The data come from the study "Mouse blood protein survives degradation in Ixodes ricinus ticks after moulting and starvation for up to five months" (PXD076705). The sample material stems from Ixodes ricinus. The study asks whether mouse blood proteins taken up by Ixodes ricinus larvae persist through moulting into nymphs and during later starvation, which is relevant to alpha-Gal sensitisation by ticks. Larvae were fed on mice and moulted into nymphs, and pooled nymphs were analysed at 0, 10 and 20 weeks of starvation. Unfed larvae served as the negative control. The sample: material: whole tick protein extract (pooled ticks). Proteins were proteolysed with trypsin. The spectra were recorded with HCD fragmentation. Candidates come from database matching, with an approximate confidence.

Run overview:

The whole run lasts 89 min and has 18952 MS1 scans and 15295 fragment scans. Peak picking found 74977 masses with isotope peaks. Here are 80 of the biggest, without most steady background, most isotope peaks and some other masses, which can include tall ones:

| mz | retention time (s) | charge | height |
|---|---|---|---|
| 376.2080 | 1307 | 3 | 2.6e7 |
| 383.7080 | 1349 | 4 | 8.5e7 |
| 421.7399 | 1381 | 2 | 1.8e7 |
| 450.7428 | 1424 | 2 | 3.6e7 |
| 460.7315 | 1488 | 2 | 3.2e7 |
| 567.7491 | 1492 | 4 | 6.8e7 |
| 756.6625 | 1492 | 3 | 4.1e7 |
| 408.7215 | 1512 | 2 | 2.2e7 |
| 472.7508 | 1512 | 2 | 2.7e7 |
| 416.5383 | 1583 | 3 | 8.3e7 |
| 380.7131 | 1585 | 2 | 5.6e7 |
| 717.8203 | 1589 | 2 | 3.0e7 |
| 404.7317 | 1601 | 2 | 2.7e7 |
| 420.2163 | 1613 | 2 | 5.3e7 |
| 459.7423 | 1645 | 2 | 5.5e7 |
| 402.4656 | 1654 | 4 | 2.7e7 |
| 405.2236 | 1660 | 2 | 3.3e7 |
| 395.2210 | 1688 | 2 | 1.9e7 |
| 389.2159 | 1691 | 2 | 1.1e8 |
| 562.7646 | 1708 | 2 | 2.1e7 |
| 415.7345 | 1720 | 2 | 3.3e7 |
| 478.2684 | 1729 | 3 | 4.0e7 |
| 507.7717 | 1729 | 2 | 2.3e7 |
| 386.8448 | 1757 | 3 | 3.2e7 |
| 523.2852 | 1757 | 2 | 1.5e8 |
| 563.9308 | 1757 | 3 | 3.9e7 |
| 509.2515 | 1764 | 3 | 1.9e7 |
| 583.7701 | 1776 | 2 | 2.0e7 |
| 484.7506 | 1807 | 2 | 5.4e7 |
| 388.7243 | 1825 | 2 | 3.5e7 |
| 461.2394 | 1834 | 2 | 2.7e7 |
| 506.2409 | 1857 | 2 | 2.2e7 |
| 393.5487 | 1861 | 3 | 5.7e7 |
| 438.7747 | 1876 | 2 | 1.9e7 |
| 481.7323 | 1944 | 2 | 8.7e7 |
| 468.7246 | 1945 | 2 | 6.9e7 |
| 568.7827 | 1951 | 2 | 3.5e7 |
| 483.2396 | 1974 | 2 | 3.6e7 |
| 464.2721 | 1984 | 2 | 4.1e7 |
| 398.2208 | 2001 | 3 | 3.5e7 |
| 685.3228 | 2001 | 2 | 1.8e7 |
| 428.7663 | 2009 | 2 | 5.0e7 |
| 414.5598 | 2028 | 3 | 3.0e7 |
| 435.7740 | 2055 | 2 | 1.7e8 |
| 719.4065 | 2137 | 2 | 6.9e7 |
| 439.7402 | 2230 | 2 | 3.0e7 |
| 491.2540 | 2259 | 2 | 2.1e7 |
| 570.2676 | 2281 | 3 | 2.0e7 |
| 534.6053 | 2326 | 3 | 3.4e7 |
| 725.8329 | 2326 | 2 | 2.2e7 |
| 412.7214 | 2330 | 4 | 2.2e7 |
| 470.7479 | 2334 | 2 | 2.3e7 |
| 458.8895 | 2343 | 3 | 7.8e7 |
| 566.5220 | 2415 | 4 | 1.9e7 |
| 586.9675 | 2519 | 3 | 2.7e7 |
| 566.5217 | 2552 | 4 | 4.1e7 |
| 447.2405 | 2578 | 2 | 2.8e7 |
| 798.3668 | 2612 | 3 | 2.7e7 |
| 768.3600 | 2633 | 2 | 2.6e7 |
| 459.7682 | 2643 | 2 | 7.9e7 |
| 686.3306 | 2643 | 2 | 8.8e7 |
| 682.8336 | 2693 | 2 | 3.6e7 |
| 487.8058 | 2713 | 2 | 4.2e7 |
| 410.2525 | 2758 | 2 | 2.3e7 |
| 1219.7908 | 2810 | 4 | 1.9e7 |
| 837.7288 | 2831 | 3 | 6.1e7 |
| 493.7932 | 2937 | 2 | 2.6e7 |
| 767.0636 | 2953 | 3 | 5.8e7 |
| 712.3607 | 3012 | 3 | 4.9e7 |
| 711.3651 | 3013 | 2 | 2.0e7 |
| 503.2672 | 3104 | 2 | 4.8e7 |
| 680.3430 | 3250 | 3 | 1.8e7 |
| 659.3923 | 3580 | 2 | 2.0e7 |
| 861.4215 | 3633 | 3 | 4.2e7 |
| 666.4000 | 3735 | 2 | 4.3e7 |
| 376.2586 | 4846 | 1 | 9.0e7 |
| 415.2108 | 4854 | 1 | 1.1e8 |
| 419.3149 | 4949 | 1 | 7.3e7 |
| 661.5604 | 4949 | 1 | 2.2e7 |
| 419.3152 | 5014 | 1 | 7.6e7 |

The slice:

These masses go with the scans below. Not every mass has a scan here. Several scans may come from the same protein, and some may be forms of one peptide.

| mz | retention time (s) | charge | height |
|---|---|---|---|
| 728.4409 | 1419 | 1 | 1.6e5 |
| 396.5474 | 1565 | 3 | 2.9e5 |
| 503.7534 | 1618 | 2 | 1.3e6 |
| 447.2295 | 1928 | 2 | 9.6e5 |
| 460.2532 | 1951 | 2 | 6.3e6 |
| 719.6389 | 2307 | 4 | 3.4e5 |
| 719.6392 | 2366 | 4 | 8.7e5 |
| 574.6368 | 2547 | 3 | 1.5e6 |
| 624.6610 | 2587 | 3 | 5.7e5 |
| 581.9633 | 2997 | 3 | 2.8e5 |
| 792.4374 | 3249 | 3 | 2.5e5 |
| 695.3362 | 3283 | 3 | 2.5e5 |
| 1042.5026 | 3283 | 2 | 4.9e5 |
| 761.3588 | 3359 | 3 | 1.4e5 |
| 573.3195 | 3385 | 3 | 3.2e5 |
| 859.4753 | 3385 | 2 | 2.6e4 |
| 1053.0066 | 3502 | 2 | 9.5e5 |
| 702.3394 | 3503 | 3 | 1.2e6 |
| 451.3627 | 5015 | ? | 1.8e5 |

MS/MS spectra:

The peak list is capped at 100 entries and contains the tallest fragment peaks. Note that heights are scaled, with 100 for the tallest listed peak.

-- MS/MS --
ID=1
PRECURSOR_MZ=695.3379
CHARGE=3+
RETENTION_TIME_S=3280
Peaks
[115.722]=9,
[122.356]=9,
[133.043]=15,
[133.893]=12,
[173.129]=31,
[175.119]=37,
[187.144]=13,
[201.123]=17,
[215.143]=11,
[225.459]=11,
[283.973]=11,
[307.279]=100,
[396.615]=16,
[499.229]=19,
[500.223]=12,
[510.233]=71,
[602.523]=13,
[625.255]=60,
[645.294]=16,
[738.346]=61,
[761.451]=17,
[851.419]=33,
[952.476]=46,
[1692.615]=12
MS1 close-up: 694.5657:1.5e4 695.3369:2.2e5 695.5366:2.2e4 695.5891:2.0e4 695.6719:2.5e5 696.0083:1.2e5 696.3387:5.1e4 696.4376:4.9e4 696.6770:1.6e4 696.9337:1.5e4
Best hit: SLC[+57.0215]GVGAVDSSVTLLDGYDR, 0.90
Fragment matches:
133.043,Imm-C(cam)
173.129,a2
175.119,y1
201.123,b2
499.229,b5-H2O
510.233,y4
625.255,y5
645.294,b7
738.346,y6
851.419,y7
952.476,y8

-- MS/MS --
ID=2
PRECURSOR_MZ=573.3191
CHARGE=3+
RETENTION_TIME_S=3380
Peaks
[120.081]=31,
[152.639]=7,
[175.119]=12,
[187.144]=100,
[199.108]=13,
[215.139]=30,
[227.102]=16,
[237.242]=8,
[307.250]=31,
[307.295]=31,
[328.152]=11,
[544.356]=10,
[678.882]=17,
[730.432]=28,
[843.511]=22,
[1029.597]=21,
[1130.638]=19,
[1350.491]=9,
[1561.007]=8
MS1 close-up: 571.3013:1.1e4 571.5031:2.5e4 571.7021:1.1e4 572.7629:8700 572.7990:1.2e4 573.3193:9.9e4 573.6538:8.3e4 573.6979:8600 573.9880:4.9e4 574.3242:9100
Best hit: TLFPETWLWQIKR, 0.99
Fragment matches:
120.081,Imm-F
175.119,y1
187.144,a2
199.108,int. PE-CO
215.139,b2
227.102,int. PE
328.152,int. PET
544.356,y4
678.882,y10++
730.432,y5
843.511,y6
1029.597,y7
1130.638,y8

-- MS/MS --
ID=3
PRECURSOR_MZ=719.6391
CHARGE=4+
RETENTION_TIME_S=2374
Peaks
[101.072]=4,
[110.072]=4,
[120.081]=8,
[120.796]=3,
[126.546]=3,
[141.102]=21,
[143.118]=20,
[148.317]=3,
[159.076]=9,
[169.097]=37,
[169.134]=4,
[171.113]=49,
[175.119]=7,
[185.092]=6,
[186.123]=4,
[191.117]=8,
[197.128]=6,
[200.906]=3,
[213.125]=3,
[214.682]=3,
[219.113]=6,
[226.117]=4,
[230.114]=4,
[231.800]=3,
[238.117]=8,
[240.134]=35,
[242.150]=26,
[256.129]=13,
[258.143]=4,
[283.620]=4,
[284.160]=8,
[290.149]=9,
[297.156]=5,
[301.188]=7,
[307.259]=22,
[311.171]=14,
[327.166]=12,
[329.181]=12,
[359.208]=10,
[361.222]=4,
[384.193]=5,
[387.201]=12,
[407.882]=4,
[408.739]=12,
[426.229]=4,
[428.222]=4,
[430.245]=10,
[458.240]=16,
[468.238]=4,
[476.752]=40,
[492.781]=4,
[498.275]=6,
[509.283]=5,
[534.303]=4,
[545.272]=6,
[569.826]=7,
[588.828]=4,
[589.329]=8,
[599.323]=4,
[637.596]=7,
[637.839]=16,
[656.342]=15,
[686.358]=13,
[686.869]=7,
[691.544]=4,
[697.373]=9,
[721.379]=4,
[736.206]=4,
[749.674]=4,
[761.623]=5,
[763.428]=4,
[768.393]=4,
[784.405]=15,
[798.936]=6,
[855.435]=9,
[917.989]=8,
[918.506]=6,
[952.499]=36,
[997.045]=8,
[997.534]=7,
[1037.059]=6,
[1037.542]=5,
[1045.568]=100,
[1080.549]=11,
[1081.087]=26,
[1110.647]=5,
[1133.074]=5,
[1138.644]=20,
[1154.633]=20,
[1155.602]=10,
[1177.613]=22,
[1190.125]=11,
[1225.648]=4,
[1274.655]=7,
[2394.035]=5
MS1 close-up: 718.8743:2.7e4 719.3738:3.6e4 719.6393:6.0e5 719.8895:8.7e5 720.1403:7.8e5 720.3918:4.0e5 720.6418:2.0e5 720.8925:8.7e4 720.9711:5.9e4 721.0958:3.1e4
Best hit: VAASPAAFAPSAPRPLPPPGAPAQGTHSVR, 0.99
Fragment matches:
101.072,Imm-Q
110.072,Imm-H
120.081,Imm-F
141.102,int. PA-CO
143.118,a2
159.076,int. AS
169.097,int. PA
171.113,b2
175.119,y1
185.092,int. SP
191.117,int. AF-CO
219.113,int. AF
226.117,int. PGA
230.114,int. AAS
238.117,int. ASP-H2O
240.134,int. PAA
242.150,b3
256.129,int. ASP
290.149,int. AAF
297.156,int. PAQ
301.188,a4
311.171,b4-H2O
327.166,int. AASP
329.181,b4
361.222,y3
384.193,y7-NH3++
387.201,int. PAAF
426.229,b5
428.222,y8++
458.240,int. PAAFA
468.238,y9-NH3++
476.752,y9++
498.275,y4
509.283,int. PSAPR
599.323,y5
637.839,y13++
656.342,y6
686.358,y14++
697.373,y21+++
768.393,b9-H2O
784.405,y7
855.435,y8
917.989,y18++
918.506,b20-NH3++
952.499,y9
997.045,y20++
1037.059,y21-NH3++
1045.568,y21++
1080.549,y11
1081.087,y22++
1154.633,y23++
1177.613,y12
1190.125,y24++
1225.648,y25++
1274.655,y13

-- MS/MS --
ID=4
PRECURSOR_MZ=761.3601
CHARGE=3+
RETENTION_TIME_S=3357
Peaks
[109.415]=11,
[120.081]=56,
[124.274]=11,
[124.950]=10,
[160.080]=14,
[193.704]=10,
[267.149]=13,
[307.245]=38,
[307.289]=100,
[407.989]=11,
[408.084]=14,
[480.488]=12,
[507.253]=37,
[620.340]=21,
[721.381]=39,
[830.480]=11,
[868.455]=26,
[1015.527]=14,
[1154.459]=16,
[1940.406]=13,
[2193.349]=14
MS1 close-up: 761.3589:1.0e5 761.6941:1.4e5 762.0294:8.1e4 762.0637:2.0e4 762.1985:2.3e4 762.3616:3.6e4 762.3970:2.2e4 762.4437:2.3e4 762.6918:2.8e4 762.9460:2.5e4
Best hit: MTAEADKDYELFFTLTSSGR, 0.90
Fragment matches:
120.081,Imm-F
507.253,y5
620.340,y6
721.381,y7
868.455,y8
1015.527,y9
1154.459,b10

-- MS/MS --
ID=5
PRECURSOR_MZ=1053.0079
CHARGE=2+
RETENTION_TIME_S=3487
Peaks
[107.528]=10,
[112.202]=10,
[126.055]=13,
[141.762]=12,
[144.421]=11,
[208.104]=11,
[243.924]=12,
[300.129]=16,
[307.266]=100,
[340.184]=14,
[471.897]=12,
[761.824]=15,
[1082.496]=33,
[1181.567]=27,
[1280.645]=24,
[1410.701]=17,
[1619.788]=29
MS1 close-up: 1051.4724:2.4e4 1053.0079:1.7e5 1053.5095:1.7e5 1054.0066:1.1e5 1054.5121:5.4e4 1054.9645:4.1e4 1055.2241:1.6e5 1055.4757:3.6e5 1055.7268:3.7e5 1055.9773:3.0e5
Best hit: DAQGNPLEVVSDSAEFAVEK, 0.60
Fragment matches:
300.129,int. QGN
340.184,int. PLE
1082.496,y10
1181.567,y11
1280.645,y12
1619.788,y15

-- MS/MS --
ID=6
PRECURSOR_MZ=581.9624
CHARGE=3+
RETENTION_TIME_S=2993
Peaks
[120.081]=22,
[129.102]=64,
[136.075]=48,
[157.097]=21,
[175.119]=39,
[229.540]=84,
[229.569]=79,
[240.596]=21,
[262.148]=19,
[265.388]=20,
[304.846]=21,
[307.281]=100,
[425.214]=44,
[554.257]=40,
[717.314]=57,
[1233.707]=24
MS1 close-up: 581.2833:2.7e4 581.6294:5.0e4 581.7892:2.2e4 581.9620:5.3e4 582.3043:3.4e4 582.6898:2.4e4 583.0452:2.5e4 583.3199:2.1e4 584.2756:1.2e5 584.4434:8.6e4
Best hit: GVLNTISNLNYEYSR isolated at M+1, 0.90
Fragment matches:
129.102,a2
136.075,Imm-Y
157.097,b2
175.119,y1
262.148,y2
425.214,y3
554.257,y4
717.314,y5

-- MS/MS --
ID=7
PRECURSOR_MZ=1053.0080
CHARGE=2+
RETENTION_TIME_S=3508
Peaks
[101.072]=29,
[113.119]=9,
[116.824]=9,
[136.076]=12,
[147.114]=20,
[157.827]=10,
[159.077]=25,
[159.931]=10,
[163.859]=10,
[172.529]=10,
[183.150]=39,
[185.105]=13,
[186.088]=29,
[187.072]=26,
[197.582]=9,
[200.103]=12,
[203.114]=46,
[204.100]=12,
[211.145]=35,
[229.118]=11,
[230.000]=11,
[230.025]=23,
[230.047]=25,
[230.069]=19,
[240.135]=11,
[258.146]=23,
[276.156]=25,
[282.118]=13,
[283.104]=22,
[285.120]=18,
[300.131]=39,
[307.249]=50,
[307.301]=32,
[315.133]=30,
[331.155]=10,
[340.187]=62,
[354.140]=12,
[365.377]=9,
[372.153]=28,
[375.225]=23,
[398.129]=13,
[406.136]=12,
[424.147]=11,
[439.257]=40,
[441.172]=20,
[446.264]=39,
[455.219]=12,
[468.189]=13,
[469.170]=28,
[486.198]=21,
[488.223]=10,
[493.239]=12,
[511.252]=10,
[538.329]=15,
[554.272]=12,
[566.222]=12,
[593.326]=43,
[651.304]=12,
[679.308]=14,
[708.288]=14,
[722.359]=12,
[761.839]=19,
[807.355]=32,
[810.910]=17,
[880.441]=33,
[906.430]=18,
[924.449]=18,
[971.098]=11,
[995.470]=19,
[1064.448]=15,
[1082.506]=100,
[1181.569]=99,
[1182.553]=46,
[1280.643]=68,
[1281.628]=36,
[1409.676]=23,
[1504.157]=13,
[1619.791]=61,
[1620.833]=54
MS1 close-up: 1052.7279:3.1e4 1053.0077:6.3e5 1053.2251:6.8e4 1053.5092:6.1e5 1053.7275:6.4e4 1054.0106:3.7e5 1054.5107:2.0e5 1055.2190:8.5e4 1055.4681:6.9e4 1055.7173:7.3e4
Best hit: DAQGNPLEVVSDSAEFAVEK, 0.99
Fragment matches:
101.072,Imm-Q
147.114,y1
159.077,a2
183.150,int. PL-CO
186.088,int. QG
187.072,b2
200.103,int. AQ
211.145,int. PL
229.118,int. EV
258.146,y2-H2O
276.156,y2
300.131,int. QGN
315.133,b3
340.187,int. PLE
354.140,b4-H2O
372.153,b4
375.225,y3
439.257,int. PLEV
446.264,y4
468.189,b5-H2O
469.170,b5-NH3
486.198,b5
538.329,int. PLEVV
566.222,b6-NH3
593.326,y5
679.308,b7-NH3
722.359,y6
807.355,b8-H2O
880.441,y8
906.430,b9-H2O
924.449,b9
995.470,y9
1082.506,y10
1181.569,y11
1280.643,y12
1409.676,y13
1619.791,y15

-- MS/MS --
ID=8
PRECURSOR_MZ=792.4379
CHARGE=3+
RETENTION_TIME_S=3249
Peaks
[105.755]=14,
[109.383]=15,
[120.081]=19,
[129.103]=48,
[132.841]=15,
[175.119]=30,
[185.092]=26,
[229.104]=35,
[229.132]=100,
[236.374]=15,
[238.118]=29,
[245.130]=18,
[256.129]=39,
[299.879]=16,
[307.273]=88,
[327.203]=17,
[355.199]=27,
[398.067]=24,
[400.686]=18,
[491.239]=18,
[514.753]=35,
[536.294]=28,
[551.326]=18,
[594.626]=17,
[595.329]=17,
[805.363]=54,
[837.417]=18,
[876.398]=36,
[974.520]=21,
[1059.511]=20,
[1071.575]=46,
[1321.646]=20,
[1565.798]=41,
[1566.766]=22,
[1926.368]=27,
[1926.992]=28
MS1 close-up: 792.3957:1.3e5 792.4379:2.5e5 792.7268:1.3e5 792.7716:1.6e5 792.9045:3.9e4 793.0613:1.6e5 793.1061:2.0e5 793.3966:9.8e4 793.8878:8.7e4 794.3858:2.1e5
Best hit: PSAVLTLKPFYSPSGNSLLIDR, 0.90
Fragment matches:
120.081,Imm-F
175.119,y1
185.092,b2
238.118,b3-H2O
256.129,b3
327.203,a4
355.199,b4
536.294,y10++
974.520,y9
1071.575,y10
1565.798,y14

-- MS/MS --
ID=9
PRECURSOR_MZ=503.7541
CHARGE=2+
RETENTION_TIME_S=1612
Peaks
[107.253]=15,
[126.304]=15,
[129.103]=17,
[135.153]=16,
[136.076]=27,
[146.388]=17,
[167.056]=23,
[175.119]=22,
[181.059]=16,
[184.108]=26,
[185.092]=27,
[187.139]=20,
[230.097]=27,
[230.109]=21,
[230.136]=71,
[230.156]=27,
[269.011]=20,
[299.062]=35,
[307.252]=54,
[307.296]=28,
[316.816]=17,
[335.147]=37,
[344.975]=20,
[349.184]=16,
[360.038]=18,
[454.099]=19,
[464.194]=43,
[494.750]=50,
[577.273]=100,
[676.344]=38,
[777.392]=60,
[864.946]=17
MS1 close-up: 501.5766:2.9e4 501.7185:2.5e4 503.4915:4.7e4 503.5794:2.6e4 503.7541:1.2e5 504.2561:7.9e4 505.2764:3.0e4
Best hit: QTTVLEC[+57.0215]R, 0.99
Fragment matches:
175.119,y1
230.109,b2
335.147,y2
464.194,y3
494.750,p-H2O++
577.273,y4
676.344,y5
777.392,y6

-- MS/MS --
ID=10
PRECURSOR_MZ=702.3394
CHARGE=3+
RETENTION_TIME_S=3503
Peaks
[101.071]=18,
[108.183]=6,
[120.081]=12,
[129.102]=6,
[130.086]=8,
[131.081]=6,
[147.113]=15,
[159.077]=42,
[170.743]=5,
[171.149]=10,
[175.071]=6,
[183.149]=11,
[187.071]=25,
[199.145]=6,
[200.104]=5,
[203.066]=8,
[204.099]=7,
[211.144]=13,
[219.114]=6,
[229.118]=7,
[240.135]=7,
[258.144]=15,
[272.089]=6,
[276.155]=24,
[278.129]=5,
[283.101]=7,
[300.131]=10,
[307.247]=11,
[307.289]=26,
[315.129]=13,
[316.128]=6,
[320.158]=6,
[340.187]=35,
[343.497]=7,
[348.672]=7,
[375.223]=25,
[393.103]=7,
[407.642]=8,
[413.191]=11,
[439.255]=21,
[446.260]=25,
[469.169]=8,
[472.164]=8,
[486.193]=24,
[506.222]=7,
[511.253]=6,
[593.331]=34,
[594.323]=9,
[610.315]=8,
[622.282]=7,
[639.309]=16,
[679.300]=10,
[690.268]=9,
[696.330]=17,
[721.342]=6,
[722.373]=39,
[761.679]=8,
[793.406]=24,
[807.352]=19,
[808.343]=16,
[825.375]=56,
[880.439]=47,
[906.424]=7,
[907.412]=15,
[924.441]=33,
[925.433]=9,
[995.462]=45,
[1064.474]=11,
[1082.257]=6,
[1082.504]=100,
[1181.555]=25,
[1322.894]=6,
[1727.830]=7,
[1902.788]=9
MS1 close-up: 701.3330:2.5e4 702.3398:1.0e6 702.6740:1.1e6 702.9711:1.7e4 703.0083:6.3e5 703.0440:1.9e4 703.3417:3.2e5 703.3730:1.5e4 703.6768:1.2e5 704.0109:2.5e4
Same neutral mass as scan 7, in a different charge state and at about the same time. The peaks in common include that scan's y2, y3, y4, y5, y6, y8, y9 and y10.
Best hit: DAQGNPLEVVSDSAEFAVEK, 0.99
Fragment matches:
101.071,Imm-Q
120.081,Imm-F
129.102,y1-H2O
130.086,y1-NH3
147.113,y1
159.077,a2
171.149,int. VV-CO
175.071,int. SD-CO
183.149,int. PL-CO
187.071,b2
199.145,int. VV
200.104,int. AQ
203.066,int. SD
211.144,int. PL
219.114,int. FA
229.118,int. EV
258.144,y2-H2O
276.155,y2
300.131,int. QGN
315.129,b3
340.187,int. PLE
375.223,y3
439.255,int. PLEV
446.260,y4
469.169,b5-NH3
486.193,b5
593.331,y5
679.300,b7-NH3
696.330,b7
722.373,y6
793.406,y7
808.343,b8-NH3
825.375,b8
880.439,y8
906.424,b9-H2O
907.412,b9-NH3
924.441,b9
995.462,y9
1082.504,y10

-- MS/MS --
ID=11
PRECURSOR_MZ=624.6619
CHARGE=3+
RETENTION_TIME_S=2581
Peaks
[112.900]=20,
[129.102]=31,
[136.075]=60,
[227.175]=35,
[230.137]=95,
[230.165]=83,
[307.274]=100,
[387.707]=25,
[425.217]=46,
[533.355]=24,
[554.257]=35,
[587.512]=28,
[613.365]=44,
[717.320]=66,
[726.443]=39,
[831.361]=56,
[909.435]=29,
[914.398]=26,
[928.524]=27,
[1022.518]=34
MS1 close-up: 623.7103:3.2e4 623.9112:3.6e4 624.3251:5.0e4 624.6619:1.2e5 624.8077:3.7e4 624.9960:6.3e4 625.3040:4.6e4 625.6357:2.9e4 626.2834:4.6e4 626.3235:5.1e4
Best hit: KGVLNTISNLNYEYSR isolated at M+1, 0.90
Fragment matches:
136.075,Imm-Y
425.217,y3
554.257,y4
613.365,b6
717.320,y5
726.443,b7
831.361,y6

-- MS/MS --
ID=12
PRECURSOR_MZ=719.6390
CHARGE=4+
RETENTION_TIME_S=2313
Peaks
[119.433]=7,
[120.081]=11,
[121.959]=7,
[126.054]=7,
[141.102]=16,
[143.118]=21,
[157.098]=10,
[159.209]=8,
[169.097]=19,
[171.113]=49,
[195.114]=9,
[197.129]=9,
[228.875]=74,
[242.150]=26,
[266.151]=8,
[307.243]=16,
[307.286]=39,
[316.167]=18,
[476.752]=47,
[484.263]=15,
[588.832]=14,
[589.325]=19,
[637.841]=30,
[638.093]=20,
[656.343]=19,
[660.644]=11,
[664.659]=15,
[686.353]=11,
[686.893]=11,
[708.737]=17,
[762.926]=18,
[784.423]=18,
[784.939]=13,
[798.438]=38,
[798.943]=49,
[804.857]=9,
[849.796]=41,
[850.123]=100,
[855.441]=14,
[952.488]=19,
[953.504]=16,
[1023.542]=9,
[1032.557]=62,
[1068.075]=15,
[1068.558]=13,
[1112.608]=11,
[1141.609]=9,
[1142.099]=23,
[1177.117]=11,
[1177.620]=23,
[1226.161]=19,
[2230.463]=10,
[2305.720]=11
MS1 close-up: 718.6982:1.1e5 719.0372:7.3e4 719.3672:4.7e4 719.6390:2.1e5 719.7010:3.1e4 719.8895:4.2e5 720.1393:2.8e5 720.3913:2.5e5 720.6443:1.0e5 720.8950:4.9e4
The same precursor as scan 3. Recurring here: scan 3's b3, y6, y8, y9, y9++, y12, y13++ and y14++.
Best hit: VAASPAAFAPSAPRPLPPPGAPAQGTHSVR, 0.90
Fragment matches:
120.081,Imm-F
143.118,a2
171.113,b2
242.150,b3
316.167,int. FAP
476.752,y9++
637.841,y13++
656.343,y6
686.353,y14++
849.796,y26+++
850.123,y26+++ isotope
855.441,y8
952.488,y9
953.504,b21-H2O++
1023.542,y10
1177.620,y12

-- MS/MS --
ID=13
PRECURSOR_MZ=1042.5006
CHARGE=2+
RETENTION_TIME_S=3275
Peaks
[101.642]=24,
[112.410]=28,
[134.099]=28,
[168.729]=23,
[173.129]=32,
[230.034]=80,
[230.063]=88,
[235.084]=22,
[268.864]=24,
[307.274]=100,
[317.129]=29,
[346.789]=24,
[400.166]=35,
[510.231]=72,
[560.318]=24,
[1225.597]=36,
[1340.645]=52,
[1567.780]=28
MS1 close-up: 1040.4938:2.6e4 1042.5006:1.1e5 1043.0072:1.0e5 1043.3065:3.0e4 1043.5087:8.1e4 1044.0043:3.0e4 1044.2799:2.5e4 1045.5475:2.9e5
Best hit: SLC[+57.0215]GVGAVDSSVTLLDGYDR, 0.60
Fragment matches:
173.129,a2
317.129,int. C[+57.0215]GV
400.166,b4-H2O
510.231,y4
1225.597,y11
1340.645,y12
1567.780,y15

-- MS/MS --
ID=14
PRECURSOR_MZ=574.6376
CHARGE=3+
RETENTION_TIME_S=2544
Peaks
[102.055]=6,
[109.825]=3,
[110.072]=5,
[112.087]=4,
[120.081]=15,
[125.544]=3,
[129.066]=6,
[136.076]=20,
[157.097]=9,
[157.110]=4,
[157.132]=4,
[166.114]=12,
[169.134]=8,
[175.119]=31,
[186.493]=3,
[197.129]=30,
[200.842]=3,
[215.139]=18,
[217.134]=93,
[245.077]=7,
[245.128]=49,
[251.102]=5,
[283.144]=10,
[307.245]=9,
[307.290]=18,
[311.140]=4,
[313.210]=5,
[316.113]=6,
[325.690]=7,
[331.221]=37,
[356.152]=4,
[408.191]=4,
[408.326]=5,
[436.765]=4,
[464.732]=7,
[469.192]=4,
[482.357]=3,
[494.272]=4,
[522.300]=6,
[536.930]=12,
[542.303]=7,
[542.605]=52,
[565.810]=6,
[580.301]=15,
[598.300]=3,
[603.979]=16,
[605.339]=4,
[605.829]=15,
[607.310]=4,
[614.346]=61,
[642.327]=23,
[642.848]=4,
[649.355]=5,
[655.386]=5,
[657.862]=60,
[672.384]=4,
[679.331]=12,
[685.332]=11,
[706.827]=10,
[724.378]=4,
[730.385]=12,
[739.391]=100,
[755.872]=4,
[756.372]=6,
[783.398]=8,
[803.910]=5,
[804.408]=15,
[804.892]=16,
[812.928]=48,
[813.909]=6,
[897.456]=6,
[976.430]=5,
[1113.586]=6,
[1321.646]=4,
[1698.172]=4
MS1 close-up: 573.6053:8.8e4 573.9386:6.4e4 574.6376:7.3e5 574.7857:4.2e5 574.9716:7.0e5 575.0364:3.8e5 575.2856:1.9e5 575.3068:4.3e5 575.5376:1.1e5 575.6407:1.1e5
Best hit: PFYSPSGNSLLIDRR, 0.99
Fragment matches:
112.087,Imm-R-NH3
120.081,Imm-F
136.076,Imm-Y
157.110,y1-H2O
166.114,y2++
175.119,y1
217.134,a2
245.128,b2
251.102,int. YS
283.144,int. FY-CO
311.140,int. FY
313.210,y2-H2O
331.221,y2
408.191,b3
436.765,y7++
522.300,y9++
542.303,y4-NH3
565.810,y10++
605.339,y11-H2O++
605.829,y11-NH3++
614.346,y11++
649.355,y12-NH3++
655.386,y5-NH3
657.862,y12++
730.385,y13-H2O++
739.391,y13++
803.910,y14-H2O++
804.408,y14-NH3++
812.928,y14++
1113.586,y10-NH3

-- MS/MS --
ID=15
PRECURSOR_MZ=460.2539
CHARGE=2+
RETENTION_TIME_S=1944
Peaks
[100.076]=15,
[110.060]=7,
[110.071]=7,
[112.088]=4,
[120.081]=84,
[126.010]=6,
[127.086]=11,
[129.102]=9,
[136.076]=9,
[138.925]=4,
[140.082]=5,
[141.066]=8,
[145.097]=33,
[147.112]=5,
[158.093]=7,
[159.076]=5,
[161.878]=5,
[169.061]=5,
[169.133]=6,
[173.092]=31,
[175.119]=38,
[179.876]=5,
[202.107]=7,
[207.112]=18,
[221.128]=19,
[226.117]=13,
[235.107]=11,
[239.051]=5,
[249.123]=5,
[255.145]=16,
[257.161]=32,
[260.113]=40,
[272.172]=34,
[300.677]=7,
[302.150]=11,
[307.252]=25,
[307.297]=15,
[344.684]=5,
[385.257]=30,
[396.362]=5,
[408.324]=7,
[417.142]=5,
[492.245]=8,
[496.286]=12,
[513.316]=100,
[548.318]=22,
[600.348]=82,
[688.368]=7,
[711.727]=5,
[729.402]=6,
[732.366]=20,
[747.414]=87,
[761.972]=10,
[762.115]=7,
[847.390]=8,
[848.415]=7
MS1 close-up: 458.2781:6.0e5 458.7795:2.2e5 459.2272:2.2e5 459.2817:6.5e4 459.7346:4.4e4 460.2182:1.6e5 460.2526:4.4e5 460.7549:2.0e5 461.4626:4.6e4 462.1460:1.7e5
Best hit: ATFSPQIR, 0.70
Fragment matches:
112.088,Imm-R-NH3
120.081,Imm-F
145.097,a2
158.093,y1-NH3
173.092,b2
175.119,y1
207.112,int. FS-CO
221.128,int. TF-CO
226.117,int. PQ
235.107,int. FS
249.123,int. TF
257.161,y4++
300.677,y5++
302.150,b3-H2O
496.286,y4-NH3
513.316,y4
600.348,y5
729.402,y6-H2O
747.414,y6

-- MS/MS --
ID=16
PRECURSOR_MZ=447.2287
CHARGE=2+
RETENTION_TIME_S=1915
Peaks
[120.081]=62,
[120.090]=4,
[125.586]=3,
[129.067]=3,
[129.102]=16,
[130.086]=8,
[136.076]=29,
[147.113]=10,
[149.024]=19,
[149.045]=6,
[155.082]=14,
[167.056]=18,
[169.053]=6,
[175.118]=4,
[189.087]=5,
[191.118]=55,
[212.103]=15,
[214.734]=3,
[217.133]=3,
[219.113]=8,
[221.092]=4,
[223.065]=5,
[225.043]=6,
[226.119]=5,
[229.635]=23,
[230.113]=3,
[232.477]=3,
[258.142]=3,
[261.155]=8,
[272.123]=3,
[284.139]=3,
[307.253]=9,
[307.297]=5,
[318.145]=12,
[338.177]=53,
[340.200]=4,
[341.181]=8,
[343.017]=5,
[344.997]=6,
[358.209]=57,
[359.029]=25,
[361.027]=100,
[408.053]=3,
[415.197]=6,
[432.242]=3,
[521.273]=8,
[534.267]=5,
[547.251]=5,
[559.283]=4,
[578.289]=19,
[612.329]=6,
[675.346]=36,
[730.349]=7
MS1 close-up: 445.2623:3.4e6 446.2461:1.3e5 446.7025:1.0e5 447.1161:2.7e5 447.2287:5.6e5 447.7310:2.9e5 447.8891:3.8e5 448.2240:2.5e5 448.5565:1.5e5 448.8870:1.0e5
Best hit: AFPGYPNK, 0.99
Fragment matches:
120.081,Imm-F
129.102,y1-H2O
130.086,y1-NH3
136.076,Imm-Y
147.113,y1
155.082,int. PG
191.118,a2
212.103,int. PN
219.113,b2
221.092,int. GY
261.155,y2
318.145,int. PGY
338.177,y6++
340.200,y3-H2O
341.181,y3-NH3
358.209,y3
415.197,int. PGYP
521.273,y4
578.289,y5
675.346,y6

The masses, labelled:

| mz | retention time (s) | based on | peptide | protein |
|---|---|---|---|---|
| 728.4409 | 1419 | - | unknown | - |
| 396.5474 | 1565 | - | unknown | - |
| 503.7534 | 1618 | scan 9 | QTTVLEC[+57.0215]R | Alpha-2-macroglobulin 2 splicing variant 1 (A0A6B0VH44) |
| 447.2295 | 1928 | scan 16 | AFPGYPNK | Alpha-2-macroglobulin 2 splicing variant 1 (A0A6B0VH44) |
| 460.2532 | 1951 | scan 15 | ATFSPQIR (uncertain) | Alpha-2-macroglobulin 2 splicing variant 1 (A0A6B0VH44), if the peptide is right |
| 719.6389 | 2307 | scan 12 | VAASPAAFAPSAPRPLPPPGAPAQGTHSVR | Alpha-2-macroglobulin 2 splicing variant 1 (A0A6B0VH44) |
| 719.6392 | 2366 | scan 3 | VAASPAAFAPSAPRPLPPPGAPAQGTHSVR | Alpha-2-macroglobulin 2 splicing variant 1 (A0A6B0VH44) |
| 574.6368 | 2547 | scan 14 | PFYSPSGNSLLIDRR | Alpha-2-macroglobulin 2 splicing variant 1 (A0A6B0VH44) |
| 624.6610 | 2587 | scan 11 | KGVLNTISNLNYEYSR isolated at M+1 | Alpha-2-macroglobulin 2 splicing variant 1 (A0A6B0VH44) |
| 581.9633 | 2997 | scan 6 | GVLNTISNLNYEYSR isolated at M+1 | Alpha-2-macroglobulin 2 splicing variant 1 (A0A6B0VH44) |
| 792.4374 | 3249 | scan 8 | PSAVLTLKPFYSPSGNSLLIDR | Alpha-2-macroglobulin 2 splicing variant 1 (A0A6B0VH44) |
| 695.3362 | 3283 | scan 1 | SLC[+57.0215]GVGAVDSSVTLLDGYDR | Alpha-2-macroglobulin 2 splicing variant 1 (A0A6B0VH44) |
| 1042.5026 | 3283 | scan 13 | SLC[+57.0215]GVGAVDSSVTLLDGYDR (uncertain) | Alpha-2-macroglobulin 2 splicing variant 1 (A0A6B0VH44), if the peptide is right |
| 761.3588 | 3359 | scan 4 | MTAEADKDYELFFTLTSSGR | Alpha-2-macroglobulin 2 splicing variant 1 (A0A6B0VH44) |
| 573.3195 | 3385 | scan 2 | TLFPETWLWQIKR | Alpha-2-macroglobulin 2 splicing variant 1 (A0A6B0VH44) |
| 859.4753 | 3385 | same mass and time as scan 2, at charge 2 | TLFPETWLWQIKR | Alpha-2-macroglobulin 2 splicing variant 1 (A0A6B0VH44) |
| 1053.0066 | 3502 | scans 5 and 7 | DAQGNPLEVVSDSAEFAVEK | Alpha-2-macroglobulin 2 splicing variant 1 (A0A6B0VH44) |
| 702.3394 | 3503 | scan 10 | DAQGNPLEVVSDSAEFAVEK | Alpha-2-macroglobulin 2 splicing variant 1 (A0A6B0VH44) |
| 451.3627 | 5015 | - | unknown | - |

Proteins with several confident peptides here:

- Scans 1, 2, 3, 4, 6, 7, 8, 9, 10, 11, 12, 14 and 16: 11 peptides of Alpha-2-macroglobulin 2 splicing variant 1 (A0A6B0VH44). These scans cover residues 467-497, 506-525, 602-621, 652-671, 675-690, 762-769 and 806-848 of its 1567 residues. Scans 5, 13 and 15 may belong here too.